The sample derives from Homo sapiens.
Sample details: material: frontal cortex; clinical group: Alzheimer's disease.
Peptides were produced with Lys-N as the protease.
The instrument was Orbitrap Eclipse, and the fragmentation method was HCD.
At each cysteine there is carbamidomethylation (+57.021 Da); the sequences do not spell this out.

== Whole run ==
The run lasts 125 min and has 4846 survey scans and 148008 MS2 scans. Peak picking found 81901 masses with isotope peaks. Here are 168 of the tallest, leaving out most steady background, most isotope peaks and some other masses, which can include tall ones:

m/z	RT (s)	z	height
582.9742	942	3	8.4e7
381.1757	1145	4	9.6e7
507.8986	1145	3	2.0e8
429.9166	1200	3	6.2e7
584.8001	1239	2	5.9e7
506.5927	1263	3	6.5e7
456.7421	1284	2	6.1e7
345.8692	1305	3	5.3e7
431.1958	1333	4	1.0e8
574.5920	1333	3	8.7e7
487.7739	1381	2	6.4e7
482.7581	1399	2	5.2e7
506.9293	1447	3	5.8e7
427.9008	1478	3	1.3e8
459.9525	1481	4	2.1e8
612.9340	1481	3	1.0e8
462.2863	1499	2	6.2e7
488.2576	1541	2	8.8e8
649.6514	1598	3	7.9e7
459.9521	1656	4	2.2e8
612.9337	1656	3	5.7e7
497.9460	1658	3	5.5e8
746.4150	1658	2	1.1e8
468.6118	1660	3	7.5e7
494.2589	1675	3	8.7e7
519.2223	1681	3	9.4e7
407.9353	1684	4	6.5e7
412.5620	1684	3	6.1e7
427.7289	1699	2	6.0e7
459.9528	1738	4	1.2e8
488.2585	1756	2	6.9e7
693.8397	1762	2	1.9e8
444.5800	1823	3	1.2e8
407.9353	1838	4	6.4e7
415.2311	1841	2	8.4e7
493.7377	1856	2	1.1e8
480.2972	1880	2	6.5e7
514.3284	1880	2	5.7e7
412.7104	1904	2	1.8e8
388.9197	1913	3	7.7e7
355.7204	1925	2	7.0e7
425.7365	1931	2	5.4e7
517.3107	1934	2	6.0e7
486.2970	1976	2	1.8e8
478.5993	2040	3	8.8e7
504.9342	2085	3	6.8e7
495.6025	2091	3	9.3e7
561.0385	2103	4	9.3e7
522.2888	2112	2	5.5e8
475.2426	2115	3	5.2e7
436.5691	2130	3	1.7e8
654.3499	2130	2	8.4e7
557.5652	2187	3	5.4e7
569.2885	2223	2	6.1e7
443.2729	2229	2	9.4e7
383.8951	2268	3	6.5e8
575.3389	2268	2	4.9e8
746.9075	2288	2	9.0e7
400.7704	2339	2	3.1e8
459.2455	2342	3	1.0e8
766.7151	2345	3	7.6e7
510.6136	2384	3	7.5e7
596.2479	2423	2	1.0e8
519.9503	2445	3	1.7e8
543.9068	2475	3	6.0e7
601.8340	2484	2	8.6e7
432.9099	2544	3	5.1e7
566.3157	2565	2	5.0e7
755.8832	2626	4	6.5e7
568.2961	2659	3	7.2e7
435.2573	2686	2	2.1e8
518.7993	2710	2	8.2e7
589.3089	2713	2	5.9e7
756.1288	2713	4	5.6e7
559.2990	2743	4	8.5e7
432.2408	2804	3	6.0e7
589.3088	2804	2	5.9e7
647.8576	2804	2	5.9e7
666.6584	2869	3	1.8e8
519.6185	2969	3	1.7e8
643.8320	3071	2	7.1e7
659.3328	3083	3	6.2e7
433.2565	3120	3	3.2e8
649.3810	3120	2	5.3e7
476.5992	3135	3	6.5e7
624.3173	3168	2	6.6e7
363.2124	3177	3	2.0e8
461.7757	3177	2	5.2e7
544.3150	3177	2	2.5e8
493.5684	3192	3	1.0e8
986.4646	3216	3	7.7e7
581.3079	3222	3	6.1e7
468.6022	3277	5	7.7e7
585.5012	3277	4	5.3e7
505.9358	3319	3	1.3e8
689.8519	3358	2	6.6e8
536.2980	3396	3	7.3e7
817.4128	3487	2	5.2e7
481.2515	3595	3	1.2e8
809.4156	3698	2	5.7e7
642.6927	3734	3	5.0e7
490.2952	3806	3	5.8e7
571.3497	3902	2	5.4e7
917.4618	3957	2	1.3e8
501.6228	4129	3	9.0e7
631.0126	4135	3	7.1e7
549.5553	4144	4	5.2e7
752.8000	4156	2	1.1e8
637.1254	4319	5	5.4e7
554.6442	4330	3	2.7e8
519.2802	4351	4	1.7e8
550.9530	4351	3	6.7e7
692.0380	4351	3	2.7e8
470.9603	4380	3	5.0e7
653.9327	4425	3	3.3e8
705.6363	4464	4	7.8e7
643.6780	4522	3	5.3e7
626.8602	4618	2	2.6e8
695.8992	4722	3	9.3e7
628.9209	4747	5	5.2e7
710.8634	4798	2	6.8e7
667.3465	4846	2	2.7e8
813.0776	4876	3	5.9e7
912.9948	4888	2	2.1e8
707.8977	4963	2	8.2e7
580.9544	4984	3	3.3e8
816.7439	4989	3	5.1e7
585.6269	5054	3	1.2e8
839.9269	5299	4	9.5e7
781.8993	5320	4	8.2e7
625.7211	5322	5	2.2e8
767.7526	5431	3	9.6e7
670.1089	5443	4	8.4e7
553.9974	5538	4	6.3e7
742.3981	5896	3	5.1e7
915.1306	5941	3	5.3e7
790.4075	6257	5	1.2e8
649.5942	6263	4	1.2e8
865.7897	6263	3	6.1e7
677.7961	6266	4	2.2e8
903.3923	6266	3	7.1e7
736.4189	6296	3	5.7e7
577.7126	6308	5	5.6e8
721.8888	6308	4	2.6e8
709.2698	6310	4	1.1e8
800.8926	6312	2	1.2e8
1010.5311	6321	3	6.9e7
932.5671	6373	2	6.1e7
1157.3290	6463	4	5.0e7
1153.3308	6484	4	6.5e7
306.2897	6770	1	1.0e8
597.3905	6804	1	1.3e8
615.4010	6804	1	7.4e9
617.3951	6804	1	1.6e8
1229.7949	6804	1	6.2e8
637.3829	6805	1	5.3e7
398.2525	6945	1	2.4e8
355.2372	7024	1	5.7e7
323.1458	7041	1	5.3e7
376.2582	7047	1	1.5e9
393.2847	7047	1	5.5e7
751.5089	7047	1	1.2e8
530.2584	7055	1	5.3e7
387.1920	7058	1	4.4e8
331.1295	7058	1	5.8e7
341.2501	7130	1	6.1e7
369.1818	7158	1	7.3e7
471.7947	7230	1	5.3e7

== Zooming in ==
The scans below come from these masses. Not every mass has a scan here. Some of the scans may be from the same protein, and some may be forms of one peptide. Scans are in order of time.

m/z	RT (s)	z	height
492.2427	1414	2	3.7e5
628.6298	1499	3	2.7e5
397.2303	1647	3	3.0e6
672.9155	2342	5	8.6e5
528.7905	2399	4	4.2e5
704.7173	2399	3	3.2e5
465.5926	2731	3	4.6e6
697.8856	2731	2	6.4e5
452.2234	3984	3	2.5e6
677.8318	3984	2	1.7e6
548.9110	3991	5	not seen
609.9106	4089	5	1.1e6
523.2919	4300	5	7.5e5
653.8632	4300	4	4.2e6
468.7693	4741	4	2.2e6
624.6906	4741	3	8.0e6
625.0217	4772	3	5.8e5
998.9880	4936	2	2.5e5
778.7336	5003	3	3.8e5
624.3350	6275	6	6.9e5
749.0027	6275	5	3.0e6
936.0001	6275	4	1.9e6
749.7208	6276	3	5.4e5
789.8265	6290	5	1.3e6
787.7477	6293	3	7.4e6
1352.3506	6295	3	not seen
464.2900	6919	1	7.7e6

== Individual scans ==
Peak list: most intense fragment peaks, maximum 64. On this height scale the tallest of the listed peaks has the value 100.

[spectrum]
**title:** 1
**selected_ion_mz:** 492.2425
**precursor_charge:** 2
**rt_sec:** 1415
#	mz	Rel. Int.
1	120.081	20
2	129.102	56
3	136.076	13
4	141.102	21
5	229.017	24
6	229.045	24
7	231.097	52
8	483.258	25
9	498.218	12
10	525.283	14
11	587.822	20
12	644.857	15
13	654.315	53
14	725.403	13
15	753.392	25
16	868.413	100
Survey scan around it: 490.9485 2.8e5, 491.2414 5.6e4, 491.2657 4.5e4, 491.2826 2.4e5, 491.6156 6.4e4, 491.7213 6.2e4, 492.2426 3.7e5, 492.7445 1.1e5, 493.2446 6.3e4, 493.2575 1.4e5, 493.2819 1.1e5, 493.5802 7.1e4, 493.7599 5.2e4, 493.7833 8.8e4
Peak assignments: y2 231.097; b6 525.283; b7 654.315; b8 753.392; b9 868.413; y5-H2O 498.218
Proposed sequence: KGQGPGEVDP
How sure: 90%
Other contenders: nothing close
From: NADH dehydrogenase [ubiquinone] 1 beta subcomplex subunit 7 (NDUFB7, P17568)

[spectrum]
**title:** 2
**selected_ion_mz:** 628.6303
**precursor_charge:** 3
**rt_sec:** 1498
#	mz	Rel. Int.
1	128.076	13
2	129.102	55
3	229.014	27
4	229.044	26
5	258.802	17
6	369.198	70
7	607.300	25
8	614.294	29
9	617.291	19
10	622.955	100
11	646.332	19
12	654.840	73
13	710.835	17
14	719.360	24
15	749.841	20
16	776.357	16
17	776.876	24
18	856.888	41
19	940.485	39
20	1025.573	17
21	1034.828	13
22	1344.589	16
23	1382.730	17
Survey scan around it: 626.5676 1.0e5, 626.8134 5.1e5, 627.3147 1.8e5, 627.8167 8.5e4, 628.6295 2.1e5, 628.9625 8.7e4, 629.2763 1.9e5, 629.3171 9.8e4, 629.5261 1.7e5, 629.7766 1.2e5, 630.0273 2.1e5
Peak assignments: no assignments
Proposed sequence: unidentified

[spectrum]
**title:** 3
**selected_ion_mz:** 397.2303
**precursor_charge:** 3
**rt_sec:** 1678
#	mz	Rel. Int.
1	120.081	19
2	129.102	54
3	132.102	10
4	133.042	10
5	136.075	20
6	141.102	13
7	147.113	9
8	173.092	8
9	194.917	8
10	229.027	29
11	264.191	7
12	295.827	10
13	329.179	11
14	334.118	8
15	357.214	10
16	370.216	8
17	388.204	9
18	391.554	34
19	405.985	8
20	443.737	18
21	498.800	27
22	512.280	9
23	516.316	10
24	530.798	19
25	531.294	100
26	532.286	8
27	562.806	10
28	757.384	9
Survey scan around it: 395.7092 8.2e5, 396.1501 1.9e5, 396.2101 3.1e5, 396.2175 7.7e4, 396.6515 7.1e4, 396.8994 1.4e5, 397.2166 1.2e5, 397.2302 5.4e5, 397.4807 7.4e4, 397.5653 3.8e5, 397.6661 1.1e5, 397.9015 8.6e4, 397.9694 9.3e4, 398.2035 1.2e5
Peak assignments: no assignments
Proposed sequence: unassigned

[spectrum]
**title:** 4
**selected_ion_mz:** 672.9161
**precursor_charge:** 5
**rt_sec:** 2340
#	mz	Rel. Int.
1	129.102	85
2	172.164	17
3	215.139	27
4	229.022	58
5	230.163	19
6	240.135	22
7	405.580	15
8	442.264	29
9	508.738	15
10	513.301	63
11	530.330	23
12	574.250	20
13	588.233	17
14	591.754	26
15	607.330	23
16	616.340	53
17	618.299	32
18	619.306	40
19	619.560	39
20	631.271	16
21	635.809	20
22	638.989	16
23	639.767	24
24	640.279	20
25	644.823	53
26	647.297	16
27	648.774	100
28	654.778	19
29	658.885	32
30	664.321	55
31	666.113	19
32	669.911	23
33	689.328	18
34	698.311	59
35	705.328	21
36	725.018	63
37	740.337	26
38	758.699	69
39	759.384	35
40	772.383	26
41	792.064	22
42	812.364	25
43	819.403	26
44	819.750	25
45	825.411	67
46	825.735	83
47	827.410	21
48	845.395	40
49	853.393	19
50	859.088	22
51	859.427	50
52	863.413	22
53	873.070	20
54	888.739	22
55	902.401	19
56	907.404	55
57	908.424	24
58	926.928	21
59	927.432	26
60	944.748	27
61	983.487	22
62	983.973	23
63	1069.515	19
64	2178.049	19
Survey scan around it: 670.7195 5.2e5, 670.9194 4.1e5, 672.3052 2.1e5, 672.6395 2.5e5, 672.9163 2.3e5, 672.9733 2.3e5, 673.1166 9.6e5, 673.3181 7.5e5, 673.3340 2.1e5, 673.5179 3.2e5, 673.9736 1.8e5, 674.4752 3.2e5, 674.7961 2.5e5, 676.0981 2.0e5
Peak assignments: y5 588.233; y7 853.393; y10^2+ 591.754; y11^2+ 648.774; y12^2+ 698.311; y14^2+ 812.364; y19^3+ 740.337; y22^3+ 845.395; y24^3+ 907.404; y29^5+ 647.297; b4 442.264; b5 513.301; b8 827.410; b17^2+ 926.928; b17^3+ 618.299; b18^2+ 983.487; y11-H2O^2+ 639.767; b2-H2O 240.135; b17^2+ isotope 927.432
Proposed sequence: KELAAQGESDLHKNSEDLVNAEEKHDETHS
How sure: 90%
Other contenders: nothing close
From: Isoform 4 of Dual specificity calcium/calmodulin-dependent 3',5'-cyclic nucleotide phosphodiesterase 1A (PDE1A, P54750-4)

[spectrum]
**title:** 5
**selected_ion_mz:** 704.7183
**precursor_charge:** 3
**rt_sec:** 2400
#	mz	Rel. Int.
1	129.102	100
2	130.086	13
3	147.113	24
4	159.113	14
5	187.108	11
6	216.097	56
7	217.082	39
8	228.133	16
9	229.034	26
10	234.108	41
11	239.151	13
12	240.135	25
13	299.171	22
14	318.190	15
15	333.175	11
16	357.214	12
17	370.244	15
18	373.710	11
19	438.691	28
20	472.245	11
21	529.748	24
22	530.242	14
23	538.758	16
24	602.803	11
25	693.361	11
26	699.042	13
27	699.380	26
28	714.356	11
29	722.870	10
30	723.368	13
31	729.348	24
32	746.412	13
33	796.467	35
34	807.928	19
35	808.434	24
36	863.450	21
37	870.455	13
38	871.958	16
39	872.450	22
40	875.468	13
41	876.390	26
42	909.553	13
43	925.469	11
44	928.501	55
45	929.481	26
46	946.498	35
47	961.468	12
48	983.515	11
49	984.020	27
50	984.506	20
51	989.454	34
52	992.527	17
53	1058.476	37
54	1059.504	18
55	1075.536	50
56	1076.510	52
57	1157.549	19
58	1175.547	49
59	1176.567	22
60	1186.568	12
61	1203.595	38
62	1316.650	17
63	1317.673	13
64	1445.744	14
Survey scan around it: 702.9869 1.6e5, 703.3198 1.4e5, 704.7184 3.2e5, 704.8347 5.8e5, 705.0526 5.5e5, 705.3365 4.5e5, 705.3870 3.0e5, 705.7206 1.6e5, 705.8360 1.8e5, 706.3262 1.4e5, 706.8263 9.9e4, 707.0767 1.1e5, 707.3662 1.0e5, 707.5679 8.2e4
Peak assignments: y1 147.113; y6 746.412; y6^2+ 373.710; y7 875.468; y8 946.498; y9 1075.536; y10 1203.595; y12^2+ 722.870; y14^2+ 807.928; y15^2+ 871.958; y16^2+ 928.501; y17^2+ 992.527; b3 370.244; b7 796.467; b8 909.553; b17^2+ 983.515; y1-H2O 129.102; y1-NH3 130.086; y3-NH3 357.214; y4-NH3 472.245; y8-NH3 929.481; y10-NH3 1186.568; y12-NH3^2+ 714.356; y15-NH3^2+ 863.450; y17-NH3^2+ 984.020; b2-H2O 239.151; b2-NH3 240.135; b16-NH3^2+ 925.469; precursor-NH3^3+ 699.042; internal LQG 299.171; precursor-NH3^3+ isotope 699.380; y12^2+ isotope 723.368; y14^2+ isotope 808.434
Proposed sequence: KQLQGIQIQEAETRDQVK
How sure: 99%
Other contenders: nothing close
From: Rab GTPase-binding effector protein 1 (RABEP1, Q15276)

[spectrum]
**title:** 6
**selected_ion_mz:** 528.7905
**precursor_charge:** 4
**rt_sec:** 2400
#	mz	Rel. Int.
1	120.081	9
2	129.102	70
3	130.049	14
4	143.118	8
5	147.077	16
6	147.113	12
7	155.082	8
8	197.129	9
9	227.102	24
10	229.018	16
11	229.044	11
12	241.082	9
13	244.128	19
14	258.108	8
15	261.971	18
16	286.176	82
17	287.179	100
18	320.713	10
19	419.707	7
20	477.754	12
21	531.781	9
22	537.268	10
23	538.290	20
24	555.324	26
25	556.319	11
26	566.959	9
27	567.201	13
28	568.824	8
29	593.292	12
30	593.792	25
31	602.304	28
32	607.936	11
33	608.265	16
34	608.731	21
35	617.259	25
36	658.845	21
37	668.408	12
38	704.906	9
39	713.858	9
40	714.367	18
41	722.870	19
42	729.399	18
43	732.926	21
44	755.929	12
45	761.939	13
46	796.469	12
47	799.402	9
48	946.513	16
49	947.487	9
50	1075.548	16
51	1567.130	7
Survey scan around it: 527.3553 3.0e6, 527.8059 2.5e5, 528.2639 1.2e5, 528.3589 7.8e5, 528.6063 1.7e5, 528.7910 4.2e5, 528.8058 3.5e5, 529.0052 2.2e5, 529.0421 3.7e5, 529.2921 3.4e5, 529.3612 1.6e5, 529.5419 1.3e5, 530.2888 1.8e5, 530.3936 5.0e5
Same neutral mass as scan 5, in a different charge state and at about the same time. Shared peaks include scan 5's b7, y1, y8, y9 and y12^2+.
Peak assignments: y1 147.113; y8 946.513; y9 1075.548; y10^2+ 602.304; y11^2+ 658.845; y12^2+ 722.870; b5 555.324; b6 668.408; b7 796.469; y1-H2O 129.102; y6-NH3 729.399; y10-H2O^2+ 593.292; y10-NH3^2+ 593.792; y12-H2O^2+ 713.858; y12-NH3^2+ 714.367; y14-NH3^2+ 799.402; b2-H2O^2+ 120.081; b5-NH3 538.290
Proposed sequence: KQLQGIQIQEAETRDQVK
How sure: 90%
Other contenders: nothing close
From: Rab GTPase-binding effector protein 1 (RABEP1, Q15276)

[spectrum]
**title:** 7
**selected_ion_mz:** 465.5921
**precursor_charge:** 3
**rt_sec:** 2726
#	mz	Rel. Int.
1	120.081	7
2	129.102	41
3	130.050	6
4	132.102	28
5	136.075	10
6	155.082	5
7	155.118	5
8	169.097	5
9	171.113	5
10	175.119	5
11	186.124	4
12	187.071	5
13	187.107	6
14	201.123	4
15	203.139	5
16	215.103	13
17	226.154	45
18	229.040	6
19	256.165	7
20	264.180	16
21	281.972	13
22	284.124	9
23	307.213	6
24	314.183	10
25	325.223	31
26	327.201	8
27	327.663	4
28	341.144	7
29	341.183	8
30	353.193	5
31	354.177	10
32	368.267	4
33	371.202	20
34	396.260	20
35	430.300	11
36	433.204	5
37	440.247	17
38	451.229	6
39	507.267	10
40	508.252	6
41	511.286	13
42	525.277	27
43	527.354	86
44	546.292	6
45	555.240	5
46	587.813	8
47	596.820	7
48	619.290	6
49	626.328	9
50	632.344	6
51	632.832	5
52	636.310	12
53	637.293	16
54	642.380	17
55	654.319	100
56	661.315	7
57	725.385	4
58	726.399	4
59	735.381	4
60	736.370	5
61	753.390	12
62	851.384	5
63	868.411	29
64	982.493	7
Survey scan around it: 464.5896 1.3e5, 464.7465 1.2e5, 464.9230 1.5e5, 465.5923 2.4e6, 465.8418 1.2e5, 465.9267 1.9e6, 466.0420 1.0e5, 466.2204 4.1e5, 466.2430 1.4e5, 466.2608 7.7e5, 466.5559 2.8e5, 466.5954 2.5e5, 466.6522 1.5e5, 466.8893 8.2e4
Compared with scan 1, this peptide measures about 411.28 Da heavier. Shared peaks include that scan's b6, b7, b8 and b9. Shifted by that mass: scan 1's y2 to 642.380 (y6 here).
Peak assignments: y1 132.102; y2 203.139; y4 430.300; y5 527.354; y5^2+ 264.180; y6 642.380; b2 186.124; b3 314.183; b4 371.202; b6 525.277; b7 654.319; b7^2+ 327.663; b8 753.390; b9 868.411; b12^2+ 596.820; b13^2+ 632.344; b2-NH3 169.097; b4-H2O 353.193; b4-NH3 354.177; b5-NH3 451.229; b6-H2O 507.267; b6-NH3 508.252; b7-H2O 636.310; b7-NH3 637.293; b8-H2O 735.381; b8-NH3 736.370; b9-NH3 851.384; b12-H2O^2+ 587.813; a7 626.328; internal GP 155.082; internal VA 171.113; internal GE 187.071; internal VD-CO 187.107; internal VD 215.103; internal PK 226.154; internal PGE 284.124; internal PKV 325.223; internal GPGE 341.144; internal DPK 341.183; internal PKVA 396.260; internal VDPK 440.247
Proposed sequence: KGQGPGEVDPKVAL
How sure: 99%
Other contenders: nothing close
From: NADH dehydrogenase [ubiquinone] 1 beta subcomplex subunit 7 (NDUFB7, P17568)

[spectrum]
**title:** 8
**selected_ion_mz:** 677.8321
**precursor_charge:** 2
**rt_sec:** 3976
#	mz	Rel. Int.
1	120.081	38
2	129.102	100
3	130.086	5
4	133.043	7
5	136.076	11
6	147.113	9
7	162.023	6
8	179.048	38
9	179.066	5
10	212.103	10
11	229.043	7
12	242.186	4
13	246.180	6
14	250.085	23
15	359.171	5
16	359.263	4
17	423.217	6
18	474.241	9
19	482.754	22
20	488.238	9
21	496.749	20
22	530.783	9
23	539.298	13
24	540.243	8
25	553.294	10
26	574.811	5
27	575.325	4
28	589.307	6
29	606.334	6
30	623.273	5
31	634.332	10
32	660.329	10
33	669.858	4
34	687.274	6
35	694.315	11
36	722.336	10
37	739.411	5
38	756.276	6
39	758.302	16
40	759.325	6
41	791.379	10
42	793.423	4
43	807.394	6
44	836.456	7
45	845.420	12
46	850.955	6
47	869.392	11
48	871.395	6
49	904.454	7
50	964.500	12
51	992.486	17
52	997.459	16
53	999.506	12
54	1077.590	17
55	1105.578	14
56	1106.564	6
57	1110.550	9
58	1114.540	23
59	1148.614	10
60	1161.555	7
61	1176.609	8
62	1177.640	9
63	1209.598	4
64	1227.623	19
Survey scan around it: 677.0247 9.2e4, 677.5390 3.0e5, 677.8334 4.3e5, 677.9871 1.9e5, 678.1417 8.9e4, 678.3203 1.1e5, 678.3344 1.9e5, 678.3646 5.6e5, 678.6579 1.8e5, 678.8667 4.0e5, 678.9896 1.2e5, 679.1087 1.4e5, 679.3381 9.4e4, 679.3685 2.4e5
Peak assignments: y1 179.048; y2 250.085; b5 634.332; b7 845.420; b7^2+ 423.217; b8 992.486; b8^2+ 496.749; b9 1105.578; b9^2+ 553.294; b10 1176.609; b8-NH3^2+ 488.238; a5 606.334; a8 964.500; a10 1148.614; internal FPN 359.171; immonium F 120.081; immonium C(cam) 133.043
Proposed sequence: KRDSFPNFLAC
How sure: 99%
Other contenders: nothing close
From: NADH dehydrogenase [ubiquinone] 1 beta subcomplex subunit 7 (NDUFB7, P17568)
Probably co-isolated: KLDYSDFQIVK, 2+, precursor 678.36. Ions: y1 147.113; b2 242.186; y2 246.180; y3 359.263; b6 722.336; b8 997.459; y8 999.506; b9 1110.550; y9 1114.540; y10 1227.623

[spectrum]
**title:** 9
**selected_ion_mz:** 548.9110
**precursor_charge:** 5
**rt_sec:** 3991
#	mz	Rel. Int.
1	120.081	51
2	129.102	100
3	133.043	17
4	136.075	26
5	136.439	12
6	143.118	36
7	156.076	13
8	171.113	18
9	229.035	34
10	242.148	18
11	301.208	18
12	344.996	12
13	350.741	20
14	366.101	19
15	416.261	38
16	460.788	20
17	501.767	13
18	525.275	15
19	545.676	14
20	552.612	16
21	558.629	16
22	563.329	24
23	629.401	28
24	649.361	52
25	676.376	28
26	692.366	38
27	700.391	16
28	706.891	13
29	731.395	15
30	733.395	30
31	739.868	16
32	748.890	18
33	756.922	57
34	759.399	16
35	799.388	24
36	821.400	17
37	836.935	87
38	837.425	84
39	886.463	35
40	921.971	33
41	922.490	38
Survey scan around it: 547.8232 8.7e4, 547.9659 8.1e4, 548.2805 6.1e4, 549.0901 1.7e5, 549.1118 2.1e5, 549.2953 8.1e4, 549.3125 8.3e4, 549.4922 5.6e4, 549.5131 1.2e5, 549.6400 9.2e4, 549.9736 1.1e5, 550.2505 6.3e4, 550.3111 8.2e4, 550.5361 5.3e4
Peak assignments: y10^2+ 649.361; y12^2+ 756.922; y13^2+ 836.935; y14^2+ 886.463; y15^2+ 921.971; b2^2+ 129.102; b6 629.401; b3-NH3^2+ 171.113; internal GLA 242.148; immonium C(cam) 133.043; immonium Y 136.075
Proposed sequence: KKTTGLVGLAVCNTPHERLRILYT
How sure: 90%
Other contenders: nothing close
From: NADH dehydrogenase [ubiquinone] 1 alpha subcomplex subunit 5 (NDUFA5, Q16718)

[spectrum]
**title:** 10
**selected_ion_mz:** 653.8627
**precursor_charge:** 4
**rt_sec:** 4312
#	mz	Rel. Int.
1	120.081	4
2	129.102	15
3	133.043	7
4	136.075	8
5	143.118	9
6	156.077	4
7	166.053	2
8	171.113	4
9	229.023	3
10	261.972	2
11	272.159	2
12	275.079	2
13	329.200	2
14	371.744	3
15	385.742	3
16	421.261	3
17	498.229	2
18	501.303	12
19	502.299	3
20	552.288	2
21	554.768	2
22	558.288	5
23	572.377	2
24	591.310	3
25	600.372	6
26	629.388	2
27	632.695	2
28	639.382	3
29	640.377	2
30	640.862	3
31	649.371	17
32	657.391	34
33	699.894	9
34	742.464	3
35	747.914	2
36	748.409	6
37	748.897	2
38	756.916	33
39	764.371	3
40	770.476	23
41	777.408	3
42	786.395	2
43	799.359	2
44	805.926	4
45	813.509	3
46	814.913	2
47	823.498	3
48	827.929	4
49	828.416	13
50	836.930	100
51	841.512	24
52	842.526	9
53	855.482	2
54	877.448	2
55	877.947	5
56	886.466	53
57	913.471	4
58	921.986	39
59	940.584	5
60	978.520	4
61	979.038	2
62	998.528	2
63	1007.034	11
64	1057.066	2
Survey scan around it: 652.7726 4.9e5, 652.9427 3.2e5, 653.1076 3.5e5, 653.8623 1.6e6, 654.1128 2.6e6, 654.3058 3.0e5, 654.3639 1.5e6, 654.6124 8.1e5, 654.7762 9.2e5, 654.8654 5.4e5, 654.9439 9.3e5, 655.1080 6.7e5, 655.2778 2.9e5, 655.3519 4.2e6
Against scan 9, this peptide measures about 128.10 Da lighter. Recurring here: scan 9's y10^2+, y12^2+, y13^2+, y14^2+ and y15^2+. Moved by the same mass: that scan's b6 to 501.303 (b5 here).
Peak assignments: y10^2+ 649.371; y11^2+ 699.894; y12^2+ 756.916; y13^2+ 836.930; y13^3+ 558.288; y14^2+ 886.466; y14^3+ 591.310; y15^2+ 921.986; y16^2+ 978.520; y17^2+ 1007.034; b5 501.303; b6 600.372; b7 657.391; b7^2+ 329.200; b8 770.476; b8^2+ 385.742; b9 841.512; b9^2+ 421.261; b10 940.584; y10-NH3^2+ 640.862; y12-H2O^2+ 747.914; y12-NH3^2+ 748.409; y13-H2O^2+ 827.929; y13-NH3^2+ 828.416; y14-NH3^2+ 877.947; y15-NH3^2+ 913.471; y17-NH3^2+ 998.528; b7-H2O 639.382; b9-H2O 823.498; a6 572.377; internal GL-CO 143.118; internal GL 171.113; internal TGL 272.159; internal CN 275.079; immonium C(cam) 133.043; immonium Y 136.075
Proposed sequence: KTTGLVGLAVCNTPHERLRILYT
How sure: 90%
Other contenders: nothing close
From: NADH dehydrogenase [ubiquinone] 1 alpha subcomplex subunit 5 (NDUFA5, Q16718)

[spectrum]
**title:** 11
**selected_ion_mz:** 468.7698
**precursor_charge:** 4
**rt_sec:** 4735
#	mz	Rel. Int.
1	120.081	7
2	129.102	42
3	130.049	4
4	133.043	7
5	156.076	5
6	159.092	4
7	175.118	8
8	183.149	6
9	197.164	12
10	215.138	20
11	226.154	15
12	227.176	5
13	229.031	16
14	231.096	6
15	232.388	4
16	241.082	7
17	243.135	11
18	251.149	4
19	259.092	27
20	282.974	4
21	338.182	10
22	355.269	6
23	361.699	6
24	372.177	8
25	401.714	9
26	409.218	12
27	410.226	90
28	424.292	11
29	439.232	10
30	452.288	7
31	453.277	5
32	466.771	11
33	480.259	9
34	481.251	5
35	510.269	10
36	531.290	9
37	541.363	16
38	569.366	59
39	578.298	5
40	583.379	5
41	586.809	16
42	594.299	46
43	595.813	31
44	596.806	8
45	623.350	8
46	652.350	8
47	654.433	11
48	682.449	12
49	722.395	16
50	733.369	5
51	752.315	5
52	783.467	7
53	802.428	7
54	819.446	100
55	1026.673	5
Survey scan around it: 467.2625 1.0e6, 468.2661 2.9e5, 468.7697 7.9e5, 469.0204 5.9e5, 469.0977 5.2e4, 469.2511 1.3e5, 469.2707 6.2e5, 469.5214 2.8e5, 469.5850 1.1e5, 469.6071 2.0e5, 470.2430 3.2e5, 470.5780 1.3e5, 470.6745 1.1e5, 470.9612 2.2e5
Peak assignments: y1 175.118; y2 338.182; y3 409.218; y4 480.259; y5 594.299; y6 722.395; y6^2+ 361.699; y7 819.446; y7^2+ 410.226; y8^2+ 466.771; y9^2+ 531.290; y10^2+ 595.813; y11^2+ 652.350; b3 355.269; b5 569.366; b6 682.449; y7-NH3 802.428; y7-NH3^2+ 401.714; y10-H2O^2+ 586.809; b4-H2O 452.288; b4-NH3 453.277; internal LE-CO 215.138; internal PK 226.154; internal IL 227.176; internal EE-CO 231.096; internal EE-H2O 241.082; internal LE 243.135; internal EE 259.092; internal LEE 372.177
Proposed sequence: KILDVLEEIPKNAAYR
How sure: 99%
Other contenders: nothing close
From: NADH dehydrogenase [ubiquinone] 1 alpha subcomplex subunit 5 (NDUFA5, Q16718)

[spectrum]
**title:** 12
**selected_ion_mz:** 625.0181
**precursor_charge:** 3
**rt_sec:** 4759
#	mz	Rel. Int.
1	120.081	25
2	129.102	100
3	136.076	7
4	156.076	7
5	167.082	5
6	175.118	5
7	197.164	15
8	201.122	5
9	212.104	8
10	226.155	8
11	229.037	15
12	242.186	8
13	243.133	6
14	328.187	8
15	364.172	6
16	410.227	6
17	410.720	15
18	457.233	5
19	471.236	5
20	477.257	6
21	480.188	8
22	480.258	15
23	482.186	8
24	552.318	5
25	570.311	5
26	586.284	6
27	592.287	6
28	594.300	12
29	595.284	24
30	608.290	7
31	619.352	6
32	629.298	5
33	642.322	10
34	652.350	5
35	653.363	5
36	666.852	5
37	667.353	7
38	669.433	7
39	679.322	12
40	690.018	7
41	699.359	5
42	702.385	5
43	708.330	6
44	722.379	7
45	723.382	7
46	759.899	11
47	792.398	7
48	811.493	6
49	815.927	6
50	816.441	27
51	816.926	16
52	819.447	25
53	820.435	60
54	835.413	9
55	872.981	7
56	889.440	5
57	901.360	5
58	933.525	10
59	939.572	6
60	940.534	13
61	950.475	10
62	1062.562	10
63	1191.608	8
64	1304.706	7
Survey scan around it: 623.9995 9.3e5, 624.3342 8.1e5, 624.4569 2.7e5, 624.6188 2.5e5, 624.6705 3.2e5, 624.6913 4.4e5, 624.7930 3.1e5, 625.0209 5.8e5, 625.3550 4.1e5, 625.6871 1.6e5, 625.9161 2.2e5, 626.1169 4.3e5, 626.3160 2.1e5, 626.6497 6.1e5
Relative to scan 11, the neutral mass is about 0.98 Da heavier. Recurring here: that scan's y1 and y4. Shifted by that mass, divided by the ion's charge: scan 11's y5 to 595.284, y6 to 723.382, y7 to 820.435, y7^2+ to 410.720.
Peak assignments: y1 175.118; y4 480.258; y5 595.284; y6 723.382; y7 820.435; y7^2+ 410.720; y8 933.525; y9 1062.562; y10 1191.608; y11 1304.706; y12^2+ 702.385; y13^2+ 759.899; y14^2+ 816.441; y15^2+ 872.981; b2 242.186; b7 811.493; b8 940.534; precursor-NH3^3+ 619.352; internal LDV 328.187; internal DVLE 457.233; immonium Y 136.076
Proposed sequence: KILDVLEEIPKN[Deamidated]AAYR
How sure: 99%
Other contenders: nothing close
From: NADH dehydrogenase [ubiquinone] 1 alpha subcomplex subunit 5 (NDUFA5, Q16718)

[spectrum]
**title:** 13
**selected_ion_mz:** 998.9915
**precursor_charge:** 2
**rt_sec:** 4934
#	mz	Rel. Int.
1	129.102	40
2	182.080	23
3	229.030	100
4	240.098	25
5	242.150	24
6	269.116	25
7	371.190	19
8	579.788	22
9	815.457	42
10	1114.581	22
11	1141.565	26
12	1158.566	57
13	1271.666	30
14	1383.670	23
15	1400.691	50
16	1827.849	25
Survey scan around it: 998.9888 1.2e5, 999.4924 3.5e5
Peak assignments: y1 182.080; y2 269.116; b7 815.457; b10 1158.566; b10^2+ 579.788; b11 1271.666; b12 1400.691; b12-NH3 1383.670; internal QI 242.150
Proposed sequence: KELTTEIDNNIEQISSY
How sure: 90%
Other contenders: nothing close
From: Keratin, type I cytoskeletal 10 (KRT10, P13645) (or a close relative), a common contaminant

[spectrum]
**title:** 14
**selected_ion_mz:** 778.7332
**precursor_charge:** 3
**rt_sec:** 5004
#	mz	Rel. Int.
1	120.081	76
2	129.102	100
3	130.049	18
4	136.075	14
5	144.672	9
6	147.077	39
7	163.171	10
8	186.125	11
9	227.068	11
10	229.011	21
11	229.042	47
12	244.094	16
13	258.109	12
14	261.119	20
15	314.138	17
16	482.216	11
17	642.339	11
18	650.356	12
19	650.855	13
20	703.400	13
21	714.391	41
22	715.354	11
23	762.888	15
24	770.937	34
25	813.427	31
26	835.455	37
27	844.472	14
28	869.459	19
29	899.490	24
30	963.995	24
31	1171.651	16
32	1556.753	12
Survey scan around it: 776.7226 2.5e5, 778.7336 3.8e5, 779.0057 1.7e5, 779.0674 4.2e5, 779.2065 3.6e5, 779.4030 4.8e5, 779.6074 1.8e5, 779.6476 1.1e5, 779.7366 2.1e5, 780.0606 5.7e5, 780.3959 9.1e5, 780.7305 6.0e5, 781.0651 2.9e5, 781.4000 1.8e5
Peak assignments: y1 147.077; y2 261.119; b10 1171.651; b11^2+ 650.356; b12^2+ 714.391; b13^2+ 770.937; b14^2+ 835.455; b15^2+ 899.490; b16^2+ 963.995; y1-NH3 130.049; y2-NH3 244.094; internal EQ 258.109; immonium F 120.081; b11^2+ isotope 650.855
Proposed sequence: KINAEFLRAQQQLEQEFNQ
How sure: 99%
Other contenders: nothing close
From: Rab GTPase-binding effector protein 1 (RABEP1, Q15276)

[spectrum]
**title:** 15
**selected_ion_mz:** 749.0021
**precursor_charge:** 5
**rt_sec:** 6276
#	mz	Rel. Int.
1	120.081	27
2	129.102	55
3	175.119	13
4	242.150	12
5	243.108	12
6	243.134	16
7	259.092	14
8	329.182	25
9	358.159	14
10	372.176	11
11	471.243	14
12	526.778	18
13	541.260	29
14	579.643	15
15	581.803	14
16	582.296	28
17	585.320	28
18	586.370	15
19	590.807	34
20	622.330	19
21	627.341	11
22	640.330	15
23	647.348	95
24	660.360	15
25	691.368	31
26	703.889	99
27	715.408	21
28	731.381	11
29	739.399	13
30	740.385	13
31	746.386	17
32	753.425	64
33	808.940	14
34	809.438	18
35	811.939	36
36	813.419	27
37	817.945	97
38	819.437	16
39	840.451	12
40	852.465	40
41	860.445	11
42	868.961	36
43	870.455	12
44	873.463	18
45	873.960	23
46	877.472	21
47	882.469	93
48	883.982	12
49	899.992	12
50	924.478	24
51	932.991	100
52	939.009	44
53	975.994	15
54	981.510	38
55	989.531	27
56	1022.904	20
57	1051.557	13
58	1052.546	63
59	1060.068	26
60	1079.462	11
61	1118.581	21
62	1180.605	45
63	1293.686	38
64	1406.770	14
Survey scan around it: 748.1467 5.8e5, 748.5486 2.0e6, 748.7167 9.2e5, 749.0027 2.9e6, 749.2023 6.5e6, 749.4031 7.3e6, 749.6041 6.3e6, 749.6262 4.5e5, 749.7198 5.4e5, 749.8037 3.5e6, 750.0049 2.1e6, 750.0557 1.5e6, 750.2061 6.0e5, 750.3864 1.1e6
Peak assignments: y1 175.119; y5 586.370; y6 715.408; y7 852.465; y8 981.510; y9 1052.546; y9^2+ 526.778; y10 1180.605; y10^2+ 590.807; y11 1293.686; y11^2+ 647.348; y12 1406.770; y12^2+ 703.889; y13^2+ 753.425; y14^2+ 817.945; y15^2+ 882.469; y16^2+ 939.009; y19^2+ 1060.068; b3 329.182; b5 541.260; b6 640.330; b11^2+ 627.341; b12^2+ 691.368; b14^2+ 811.939; b15^2+ 840.451; b16^2+ 868.961; b16^3+ 579.643; b17^2+ 932.991; b17^3+ 622.330; b18^2+ 989.531; b20^2+ 1118.581; y10-H2O^2+ 581.803; y10-NH3^2+ 582.296; y14-H2O^2+ 808.940; y14-NH3^2+ 809.438; y15-H2O^2+ 873.463; y15-NH3^2+ 873.960; b13-NH3^2+ 739.399; b16-NH3^2+ 860.445; b17-NH3^2+ 924.478; internal QL 242.150; internal QGG 243.108; internal LE 243.134; internal EE 259.092; internal LED 358.159; internal LEE 372.176; internal LEEV 471.243
Proposed sequence: KAEPDVKKLEDQLQGGQLEEVILQAEHELNLAR
How sure: 99%
Other contenders: nothing close
From: NADH dehydrogenase [ubiquinone] 1 alpha subcomplex subunit 5 (NDUFA5, Q16718)

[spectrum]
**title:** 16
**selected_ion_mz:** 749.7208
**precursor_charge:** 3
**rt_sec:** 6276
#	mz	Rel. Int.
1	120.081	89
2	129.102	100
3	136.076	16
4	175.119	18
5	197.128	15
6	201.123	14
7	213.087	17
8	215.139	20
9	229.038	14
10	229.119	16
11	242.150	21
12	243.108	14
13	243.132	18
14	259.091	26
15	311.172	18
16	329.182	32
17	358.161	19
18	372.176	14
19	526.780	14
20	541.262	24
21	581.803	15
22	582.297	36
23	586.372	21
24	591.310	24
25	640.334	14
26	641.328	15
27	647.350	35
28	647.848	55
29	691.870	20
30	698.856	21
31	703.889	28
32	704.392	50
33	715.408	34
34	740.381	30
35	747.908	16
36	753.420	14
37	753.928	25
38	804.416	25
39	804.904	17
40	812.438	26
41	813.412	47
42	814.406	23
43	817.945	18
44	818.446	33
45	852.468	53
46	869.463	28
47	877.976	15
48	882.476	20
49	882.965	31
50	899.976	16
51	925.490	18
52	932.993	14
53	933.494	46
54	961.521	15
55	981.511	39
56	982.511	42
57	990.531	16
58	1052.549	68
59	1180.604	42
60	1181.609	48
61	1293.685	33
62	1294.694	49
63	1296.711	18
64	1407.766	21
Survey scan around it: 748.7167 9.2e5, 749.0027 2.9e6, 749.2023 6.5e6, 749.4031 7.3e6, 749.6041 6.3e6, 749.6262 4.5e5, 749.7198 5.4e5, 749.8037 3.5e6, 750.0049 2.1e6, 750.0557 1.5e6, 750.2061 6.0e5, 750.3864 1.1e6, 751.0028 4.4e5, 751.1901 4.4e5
Compared with scan 15, this peptide measures about 1493.83 Da lighter. The peaks in common include that scan's y9^2+, y10, y11, y11^2+, y12^2+, y13^2+, y14^2+ and y15^2+.
Peak assignments: y1 175.119; y5 586.372; y6 715.408; y7 852.468; y8 981.511; y9 1052.549; y9^2+ 526.780; y10 1180.604; y11 1293.685; y11^2+ 647.350; y12^2+ 703.889; y13^2+ 753.420; y14^2+ 817.945; y15^2+ 882.476; b3 243.108; y10-H2O^2+ 581.803; y10-NH3^2+ 582.297; internal EEV 358.161; internal LEE 372.176; y11^2+ isotope 647.848; y13^2+ isotope 753.928; y14^2+ isotope 818.446; y8 isotope 982.511; y10 isotope 1181.609; y11 isotope 1294.694
Proposed sequence: QGGQLEEVILQAEHELNLAR
How sure: 90%
Other contenders: nothing close
From: NADH dehydrogenase [ubiquinone] 1 alpha subcomplex subunit 5 (NDUFA5, Q16718)

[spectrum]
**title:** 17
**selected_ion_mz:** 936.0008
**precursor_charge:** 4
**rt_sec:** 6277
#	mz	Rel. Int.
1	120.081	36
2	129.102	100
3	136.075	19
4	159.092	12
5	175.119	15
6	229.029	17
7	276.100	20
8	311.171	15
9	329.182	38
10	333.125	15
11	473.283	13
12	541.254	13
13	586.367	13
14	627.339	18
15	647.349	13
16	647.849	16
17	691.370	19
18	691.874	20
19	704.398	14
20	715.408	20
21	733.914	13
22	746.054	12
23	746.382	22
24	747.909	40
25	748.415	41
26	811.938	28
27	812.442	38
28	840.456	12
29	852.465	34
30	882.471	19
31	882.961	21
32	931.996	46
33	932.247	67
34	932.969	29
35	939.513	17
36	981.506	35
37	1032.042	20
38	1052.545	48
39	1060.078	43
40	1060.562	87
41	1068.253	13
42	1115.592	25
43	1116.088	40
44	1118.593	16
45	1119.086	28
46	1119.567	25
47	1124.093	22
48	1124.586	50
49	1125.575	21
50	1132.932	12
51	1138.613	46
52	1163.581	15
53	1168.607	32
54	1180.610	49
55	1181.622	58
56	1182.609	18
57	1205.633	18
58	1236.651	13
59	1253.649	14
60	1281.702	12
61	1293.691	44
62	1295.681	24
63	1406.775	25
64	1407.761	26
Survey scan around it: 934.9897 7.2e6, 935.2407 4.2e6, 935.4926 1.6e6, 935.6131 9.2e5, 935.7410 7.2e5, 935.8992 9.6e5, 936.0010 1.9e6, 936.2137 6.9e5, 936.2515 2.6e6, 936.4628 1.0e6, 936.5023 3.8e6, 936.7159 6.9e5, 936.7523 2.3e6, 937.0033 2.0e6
Same neutral mass as scan 15, at another charge and at about the same time. Recurring here: scan 15's y8, y9, y10, y11, y11^2+, y12, y15^2+ and y19^2+.
Peak assignments: y1 175.119; y4 473.283; y5 586.367; y6 715.408; y7 852.465; y8 981.506; y9 1052.545; y10 1180.610; y11 1293.691; y11^2+ 647.349; y12 1406.775; y15^2+ 882.471; y19^2+ 1060.078; y20^2+ 1124.093; b3 329.182; b5 541.254; b11^2+ 627.339; b12^2+ 691.370; b13^2+ 747.909; b14^2+ 811.938; b15^2+ 840.456; b20^2+ 1118.593; b20^3+ 746.054; y10-NH3 1163.581; y20-NH3^2+ 1115.592; b3-H2O 311.171; b11-NH3 1236.651; y11^2+ isotope 647.849; b12^2+ isotope 691.874; b20^3+ isotope 746.382; b13^2+ isotope 748.415; b14^2+ isotope 812.442; y20-NH3^2+ isotope 1116.088; b20^2+ isotope 1119.086; y20^2+ isotope 1124.586; y10 isotope 1181.622
Proposed sequence: KAEPDVKKLEDQLQGGQLEEVILQAEHELNLAR
How sure: 99%
Other contenders: nothing close
From: NADH dehydrogenase [ubiquinone] 1 alpha subcomplex subunit 5 (NDUFA5, Q16718)

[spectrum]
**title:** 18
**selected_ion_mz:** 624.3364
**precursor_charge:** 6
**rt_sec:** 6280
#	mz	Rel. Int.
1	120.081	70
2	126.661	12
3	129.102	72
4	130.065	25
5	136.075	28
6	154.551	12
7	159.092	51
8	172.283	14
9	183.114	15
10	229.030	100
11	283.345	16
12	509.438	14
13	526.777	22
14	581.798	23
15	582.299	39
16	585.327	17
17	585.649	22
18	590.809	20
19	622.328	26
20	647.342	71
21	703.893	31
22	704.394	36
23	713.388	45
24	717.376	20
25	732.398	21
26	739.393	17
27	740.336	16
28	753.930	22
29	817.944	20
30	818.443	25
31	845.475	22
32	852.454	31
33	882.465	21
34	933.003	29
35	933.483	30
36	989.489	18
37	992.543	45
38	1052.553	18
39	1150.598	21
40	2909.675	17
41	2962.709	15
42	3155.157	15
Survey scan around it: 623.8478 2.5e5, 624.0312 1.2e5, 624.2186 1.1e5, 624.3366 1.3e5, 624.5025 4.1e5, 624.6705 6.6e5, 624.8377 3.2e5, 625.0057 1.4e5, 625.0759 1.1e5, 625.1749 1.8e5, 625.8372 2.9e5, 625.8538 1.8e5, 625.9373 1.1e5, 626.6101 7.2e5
Same neutral mass as scan 15, at another charge and at about the same time. The peaks in common include scan 15's y7, y9, y9^2+, y10^2+, y11^2+, y12^2+, y14^2+ and y15^2+.
Peak assignments: y7 852.454; y9 1052.553; y9^2+ 526.777; y10^2+ 590.809; y11^2+ 647.342; y12^2+ 703.893; y14^2+ 817.944; y15^2+ 882.465; b17^2+ 933.003; b17^3+ 622.328; y10-H2O^2+ 581.798; y10-NH3^2+ 582.299; b2-NH3 183.114; b13-NH3^2+ 739.393; y12^2+ isotope 704.394; y14^2+ isotope 818.443
Proposed sequence: KAEPDVKKLEDQLQGGQLEEVILQAEHELNLAR
How sure: 90%
Other contenders: nothing close
From: NADH dehydrogenase [ubiquinone] 1 alpha subcomplex subunit 5 (NDUFA5, Q16718)

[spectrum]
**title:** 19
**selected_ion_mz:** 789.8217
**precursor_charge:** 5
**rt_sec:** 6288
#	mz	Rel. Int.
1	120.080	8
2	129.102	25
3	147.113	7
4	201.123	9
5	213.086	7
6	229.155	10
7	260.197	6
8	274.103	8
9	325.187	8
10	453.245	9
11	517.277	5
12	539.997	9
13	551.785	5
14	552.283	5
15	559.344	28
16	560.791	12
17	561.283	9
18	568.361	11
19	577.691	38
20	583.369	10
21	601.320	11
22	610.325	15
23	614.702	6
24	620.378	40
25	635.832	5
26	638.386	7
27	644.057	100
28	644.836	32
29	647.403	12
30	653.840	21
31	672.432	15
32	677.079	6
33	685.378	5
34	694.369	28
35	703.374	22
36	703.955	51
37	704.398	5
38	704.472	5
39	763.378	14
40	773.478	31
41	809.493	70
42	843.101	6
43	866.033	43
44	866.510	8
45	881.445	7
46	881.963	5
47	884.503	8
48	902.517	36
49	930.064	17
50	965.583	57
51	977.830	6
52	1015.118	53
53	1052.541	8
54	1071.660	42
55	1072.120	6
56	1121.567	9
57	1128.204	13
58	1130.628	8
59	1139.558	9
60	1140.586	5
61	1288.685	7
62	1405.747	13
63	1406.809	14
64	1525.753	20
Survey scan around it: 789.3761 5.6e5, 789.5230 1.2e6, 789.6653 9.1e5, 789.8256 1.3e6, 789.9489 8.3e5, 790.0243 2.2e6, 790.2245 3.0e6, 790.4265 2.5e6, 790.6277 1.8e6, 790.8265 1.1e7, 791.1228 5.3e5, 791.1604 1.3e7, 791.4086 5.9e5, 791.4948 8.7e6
Peak assignments: y1 147.113; y2 260.197; y5 559.344; y6 672.432; y7 773.478; y8 902.517; y10 1130.628; y12 1288.685; b9^2+ 517.277; b10^2+ 560.791; b11^2+ 610.325; b12^2+ 653.840; b13 1405.747; b13^2+ 703.374; y1-H2O 129.102; y8-H2O 884.503; b10-H2O^2+ 551.785; b10-NH3^2+ 552.283; b11-H2O^2+ 601.320; b12-H2O^2+ 644.836; b13-H2O^2+ 694.369; internal SAD 274.103
Proposed sequence: KALRTDYNASVSVPDSSGPERILSISADIETIGEILK
How sure: 90%
Other contenders: nothing close
From: Heterogeneous nuclear ribonucleoprotein K (HNRNPK, P61978)

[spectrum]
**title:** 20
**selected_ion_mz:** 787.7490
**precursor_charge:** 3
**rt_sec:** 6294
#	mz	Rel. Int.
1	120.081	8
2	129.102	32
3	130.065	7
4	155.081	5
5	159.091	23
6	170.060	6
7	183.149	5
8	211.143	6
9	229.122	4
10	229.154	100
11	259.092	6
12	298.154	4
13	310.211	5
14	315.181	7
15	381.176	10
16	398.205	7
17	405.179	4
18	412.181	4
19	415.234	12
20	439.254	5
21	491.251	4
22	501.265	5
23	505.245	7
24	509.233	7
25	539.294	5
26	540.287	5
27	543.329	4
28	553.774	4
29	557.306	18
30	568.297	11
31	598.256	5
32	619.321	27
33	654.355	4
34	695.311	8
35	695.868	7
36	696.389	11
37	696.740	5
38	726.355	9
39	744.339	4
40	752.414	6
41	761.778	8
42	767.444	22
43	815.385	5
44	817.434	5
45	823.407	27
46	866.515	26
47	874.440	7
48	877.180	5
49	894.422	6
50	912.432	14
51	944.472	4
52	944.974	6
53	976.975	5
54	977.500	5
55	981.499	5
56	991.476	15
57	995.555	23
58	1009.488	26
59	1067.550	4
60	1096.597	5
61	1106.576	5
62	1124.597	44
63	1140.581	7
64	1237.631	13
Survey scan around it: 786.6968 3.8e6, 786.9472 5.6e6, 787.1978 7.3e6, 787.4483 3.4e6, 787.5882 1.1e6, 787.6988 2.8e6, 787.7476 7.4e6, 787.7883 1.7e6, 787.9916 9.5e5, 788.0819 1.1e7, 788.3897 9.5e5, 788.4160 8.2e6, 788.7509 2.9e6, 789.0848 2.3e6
Peak assignments: y2 229.154; y3 415.234; y4 543.329; y9 1140.581; y10 1237.631; y10^2+ 619.321; b4 557.306; b5 654.355; b6 767.444; b7 866.515; b8 995.555; b9 1124.597; y2-H2O 211.143; b4-H2O 539.294; b4-NH3 540.287; a9 1096.597; internal EE 259.092; internal PLV 310.211; internal WK 315.181; internal PPAD 381.176; internal PADQ 412.181; internal EPLV 439.254; internal PPADQ 509.233; internal PLVEE 568.297; internal PPADQW 695.311; internal PADQWK 726.355; immonium W 159.091
Proposed sequence: KLWEPLVEEPPADQWKWPI
How sure: 98%
Other contenders: nothing close
From: NADH dehydrogenase [ubiquinone] 1 alpha subcomplex subunit 5 (NDUFA5, Q16718)

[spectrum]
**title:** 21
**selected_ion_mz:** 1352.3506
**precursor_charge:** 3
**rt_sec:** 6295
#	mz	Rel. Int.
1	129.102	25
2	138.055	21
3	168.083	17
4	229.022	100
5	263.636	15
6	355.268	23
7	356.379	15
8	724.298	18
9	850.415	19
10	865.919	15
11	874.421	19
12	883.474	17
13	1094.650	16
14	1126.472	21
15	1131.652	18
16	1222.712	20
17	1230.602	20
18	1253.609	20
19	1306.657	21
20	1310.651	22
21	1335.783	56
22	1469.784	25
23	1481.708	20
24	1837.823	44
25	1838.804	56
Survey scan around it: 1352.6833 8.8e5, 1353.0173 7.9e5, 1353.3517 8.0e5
Peak assignments: y5 724.298; y8 1126.472; y15 1837.823; b3 355.268; b10 1094.650; b11 1222.712; b12 1335.783
Proposed sequence: KIIPTLEEGLQLPSPTATSQLPLESDAVECLNYQHY
How sure: 60%
Other contenders: nothing close
From: Heterogeneous nuclear ribonucleoprotein K (HNRNPK, P61978), if the peptide is right

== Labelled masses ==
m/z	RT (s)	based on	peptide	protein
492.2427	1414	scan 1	KGQGPGEVDP	NDUFB7
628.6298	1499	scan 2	no label	-
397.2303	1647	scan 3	no label	-
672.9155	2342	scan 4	KELAAQGESDLHKNSEDLVNAEEKHDETHS	PDE1A
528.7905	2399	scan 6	KQLQGIQIQEAETRDQVK	RABEP1
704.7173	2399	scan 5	KQLQGIQIQEAETRDQVK	RABEP1
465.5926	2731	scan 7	KGQGPGEVDPKVAL	NDUFB7
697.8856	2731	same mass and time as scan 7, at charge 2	KGQGPGEVDPKVAL	NDUFB7
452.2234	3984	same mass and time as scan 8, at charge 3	KRDSFPNFLAC	NDUFB7
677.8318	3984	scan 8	KRDSFPNFLAC	NDUFB7
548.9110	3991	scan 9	KKTTGLVGLAVCNTPHERLRILYT	NDUFA5
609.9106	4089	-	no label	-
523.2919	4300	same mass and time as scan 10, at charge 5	KTTGLVGLAVCNTPHERLRILYT	NDUFA5
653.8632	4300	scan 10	KTTGLVGLAVCNTPHERLRILYT	NDUFA5
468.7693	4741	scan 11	KILDVLEEIPKNAAYR	NDUFA5
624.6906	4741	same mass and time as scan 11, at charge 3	KILDVLEEIPKNAAYR	NDUFA5
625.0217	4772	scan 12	KILDVLEEIPKN[Deamidated]AAYR	NDUFA5
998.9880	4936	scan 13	KELTTEIDNNIEQISSY	KRT10 (or a close relative), a contaminant
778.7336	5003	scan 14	KINAEFLRAQQQLEQEFNQ	RABEP1
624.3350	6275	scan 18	KAEPDVKKLEDQLQGGQLEEVILQAEHELNLAR	NDUFA5
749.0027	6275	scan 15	KAEPDVKKLEDQLQGGQLEEVILQAEHELNLAR	NDUFA5
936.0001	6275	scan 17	KAEPDVKKLEDQLQGGQLEEVILQAEHELNLAR	NDUFA5
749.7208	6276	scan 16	QGGQLEEVILQAEHELNLAR	NDUFA5
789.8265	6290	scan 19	KALRTDYNASVSVPDSSGPERILSISADIETIGEILK	HNRNPK
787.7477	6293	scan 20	KLWEPLVEEPPADQWKWPI	NDUFA5
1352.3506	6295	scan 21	KIIPTLEEGLQLPSPTATSQLPLESDAVECLNYQHY (uncertain)	HNRNPK, if the peptide is right
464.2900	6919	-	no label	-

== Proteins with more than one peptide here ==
- Scans 1, 7 and 8: 3 peptides of NADH dehydrogenase [ubiquinone] 1 beta subcomplex subunit 7 (NDUFB7, P17568). These scans cover residues 70-80 and 124-137 of its 137 residues.
- Scans 5, 6 and 14: 2 peptides of Rab GTPase-binding effector protein 1 (RABEP1, Q15276). These scans cover residues 23-41 and 541-558 of its 862 residues.
- Scans 9, 10, 11, 12, 15, 16, 17, 18 and 20: 6 peptides of NADH dehydrogenase [ubiquinone] 1 alpha subcomplex subunit 5 (NDUFA5, Q16718). These scans cover residues 6-45, 60-92 and 98-116 of its 116 residues.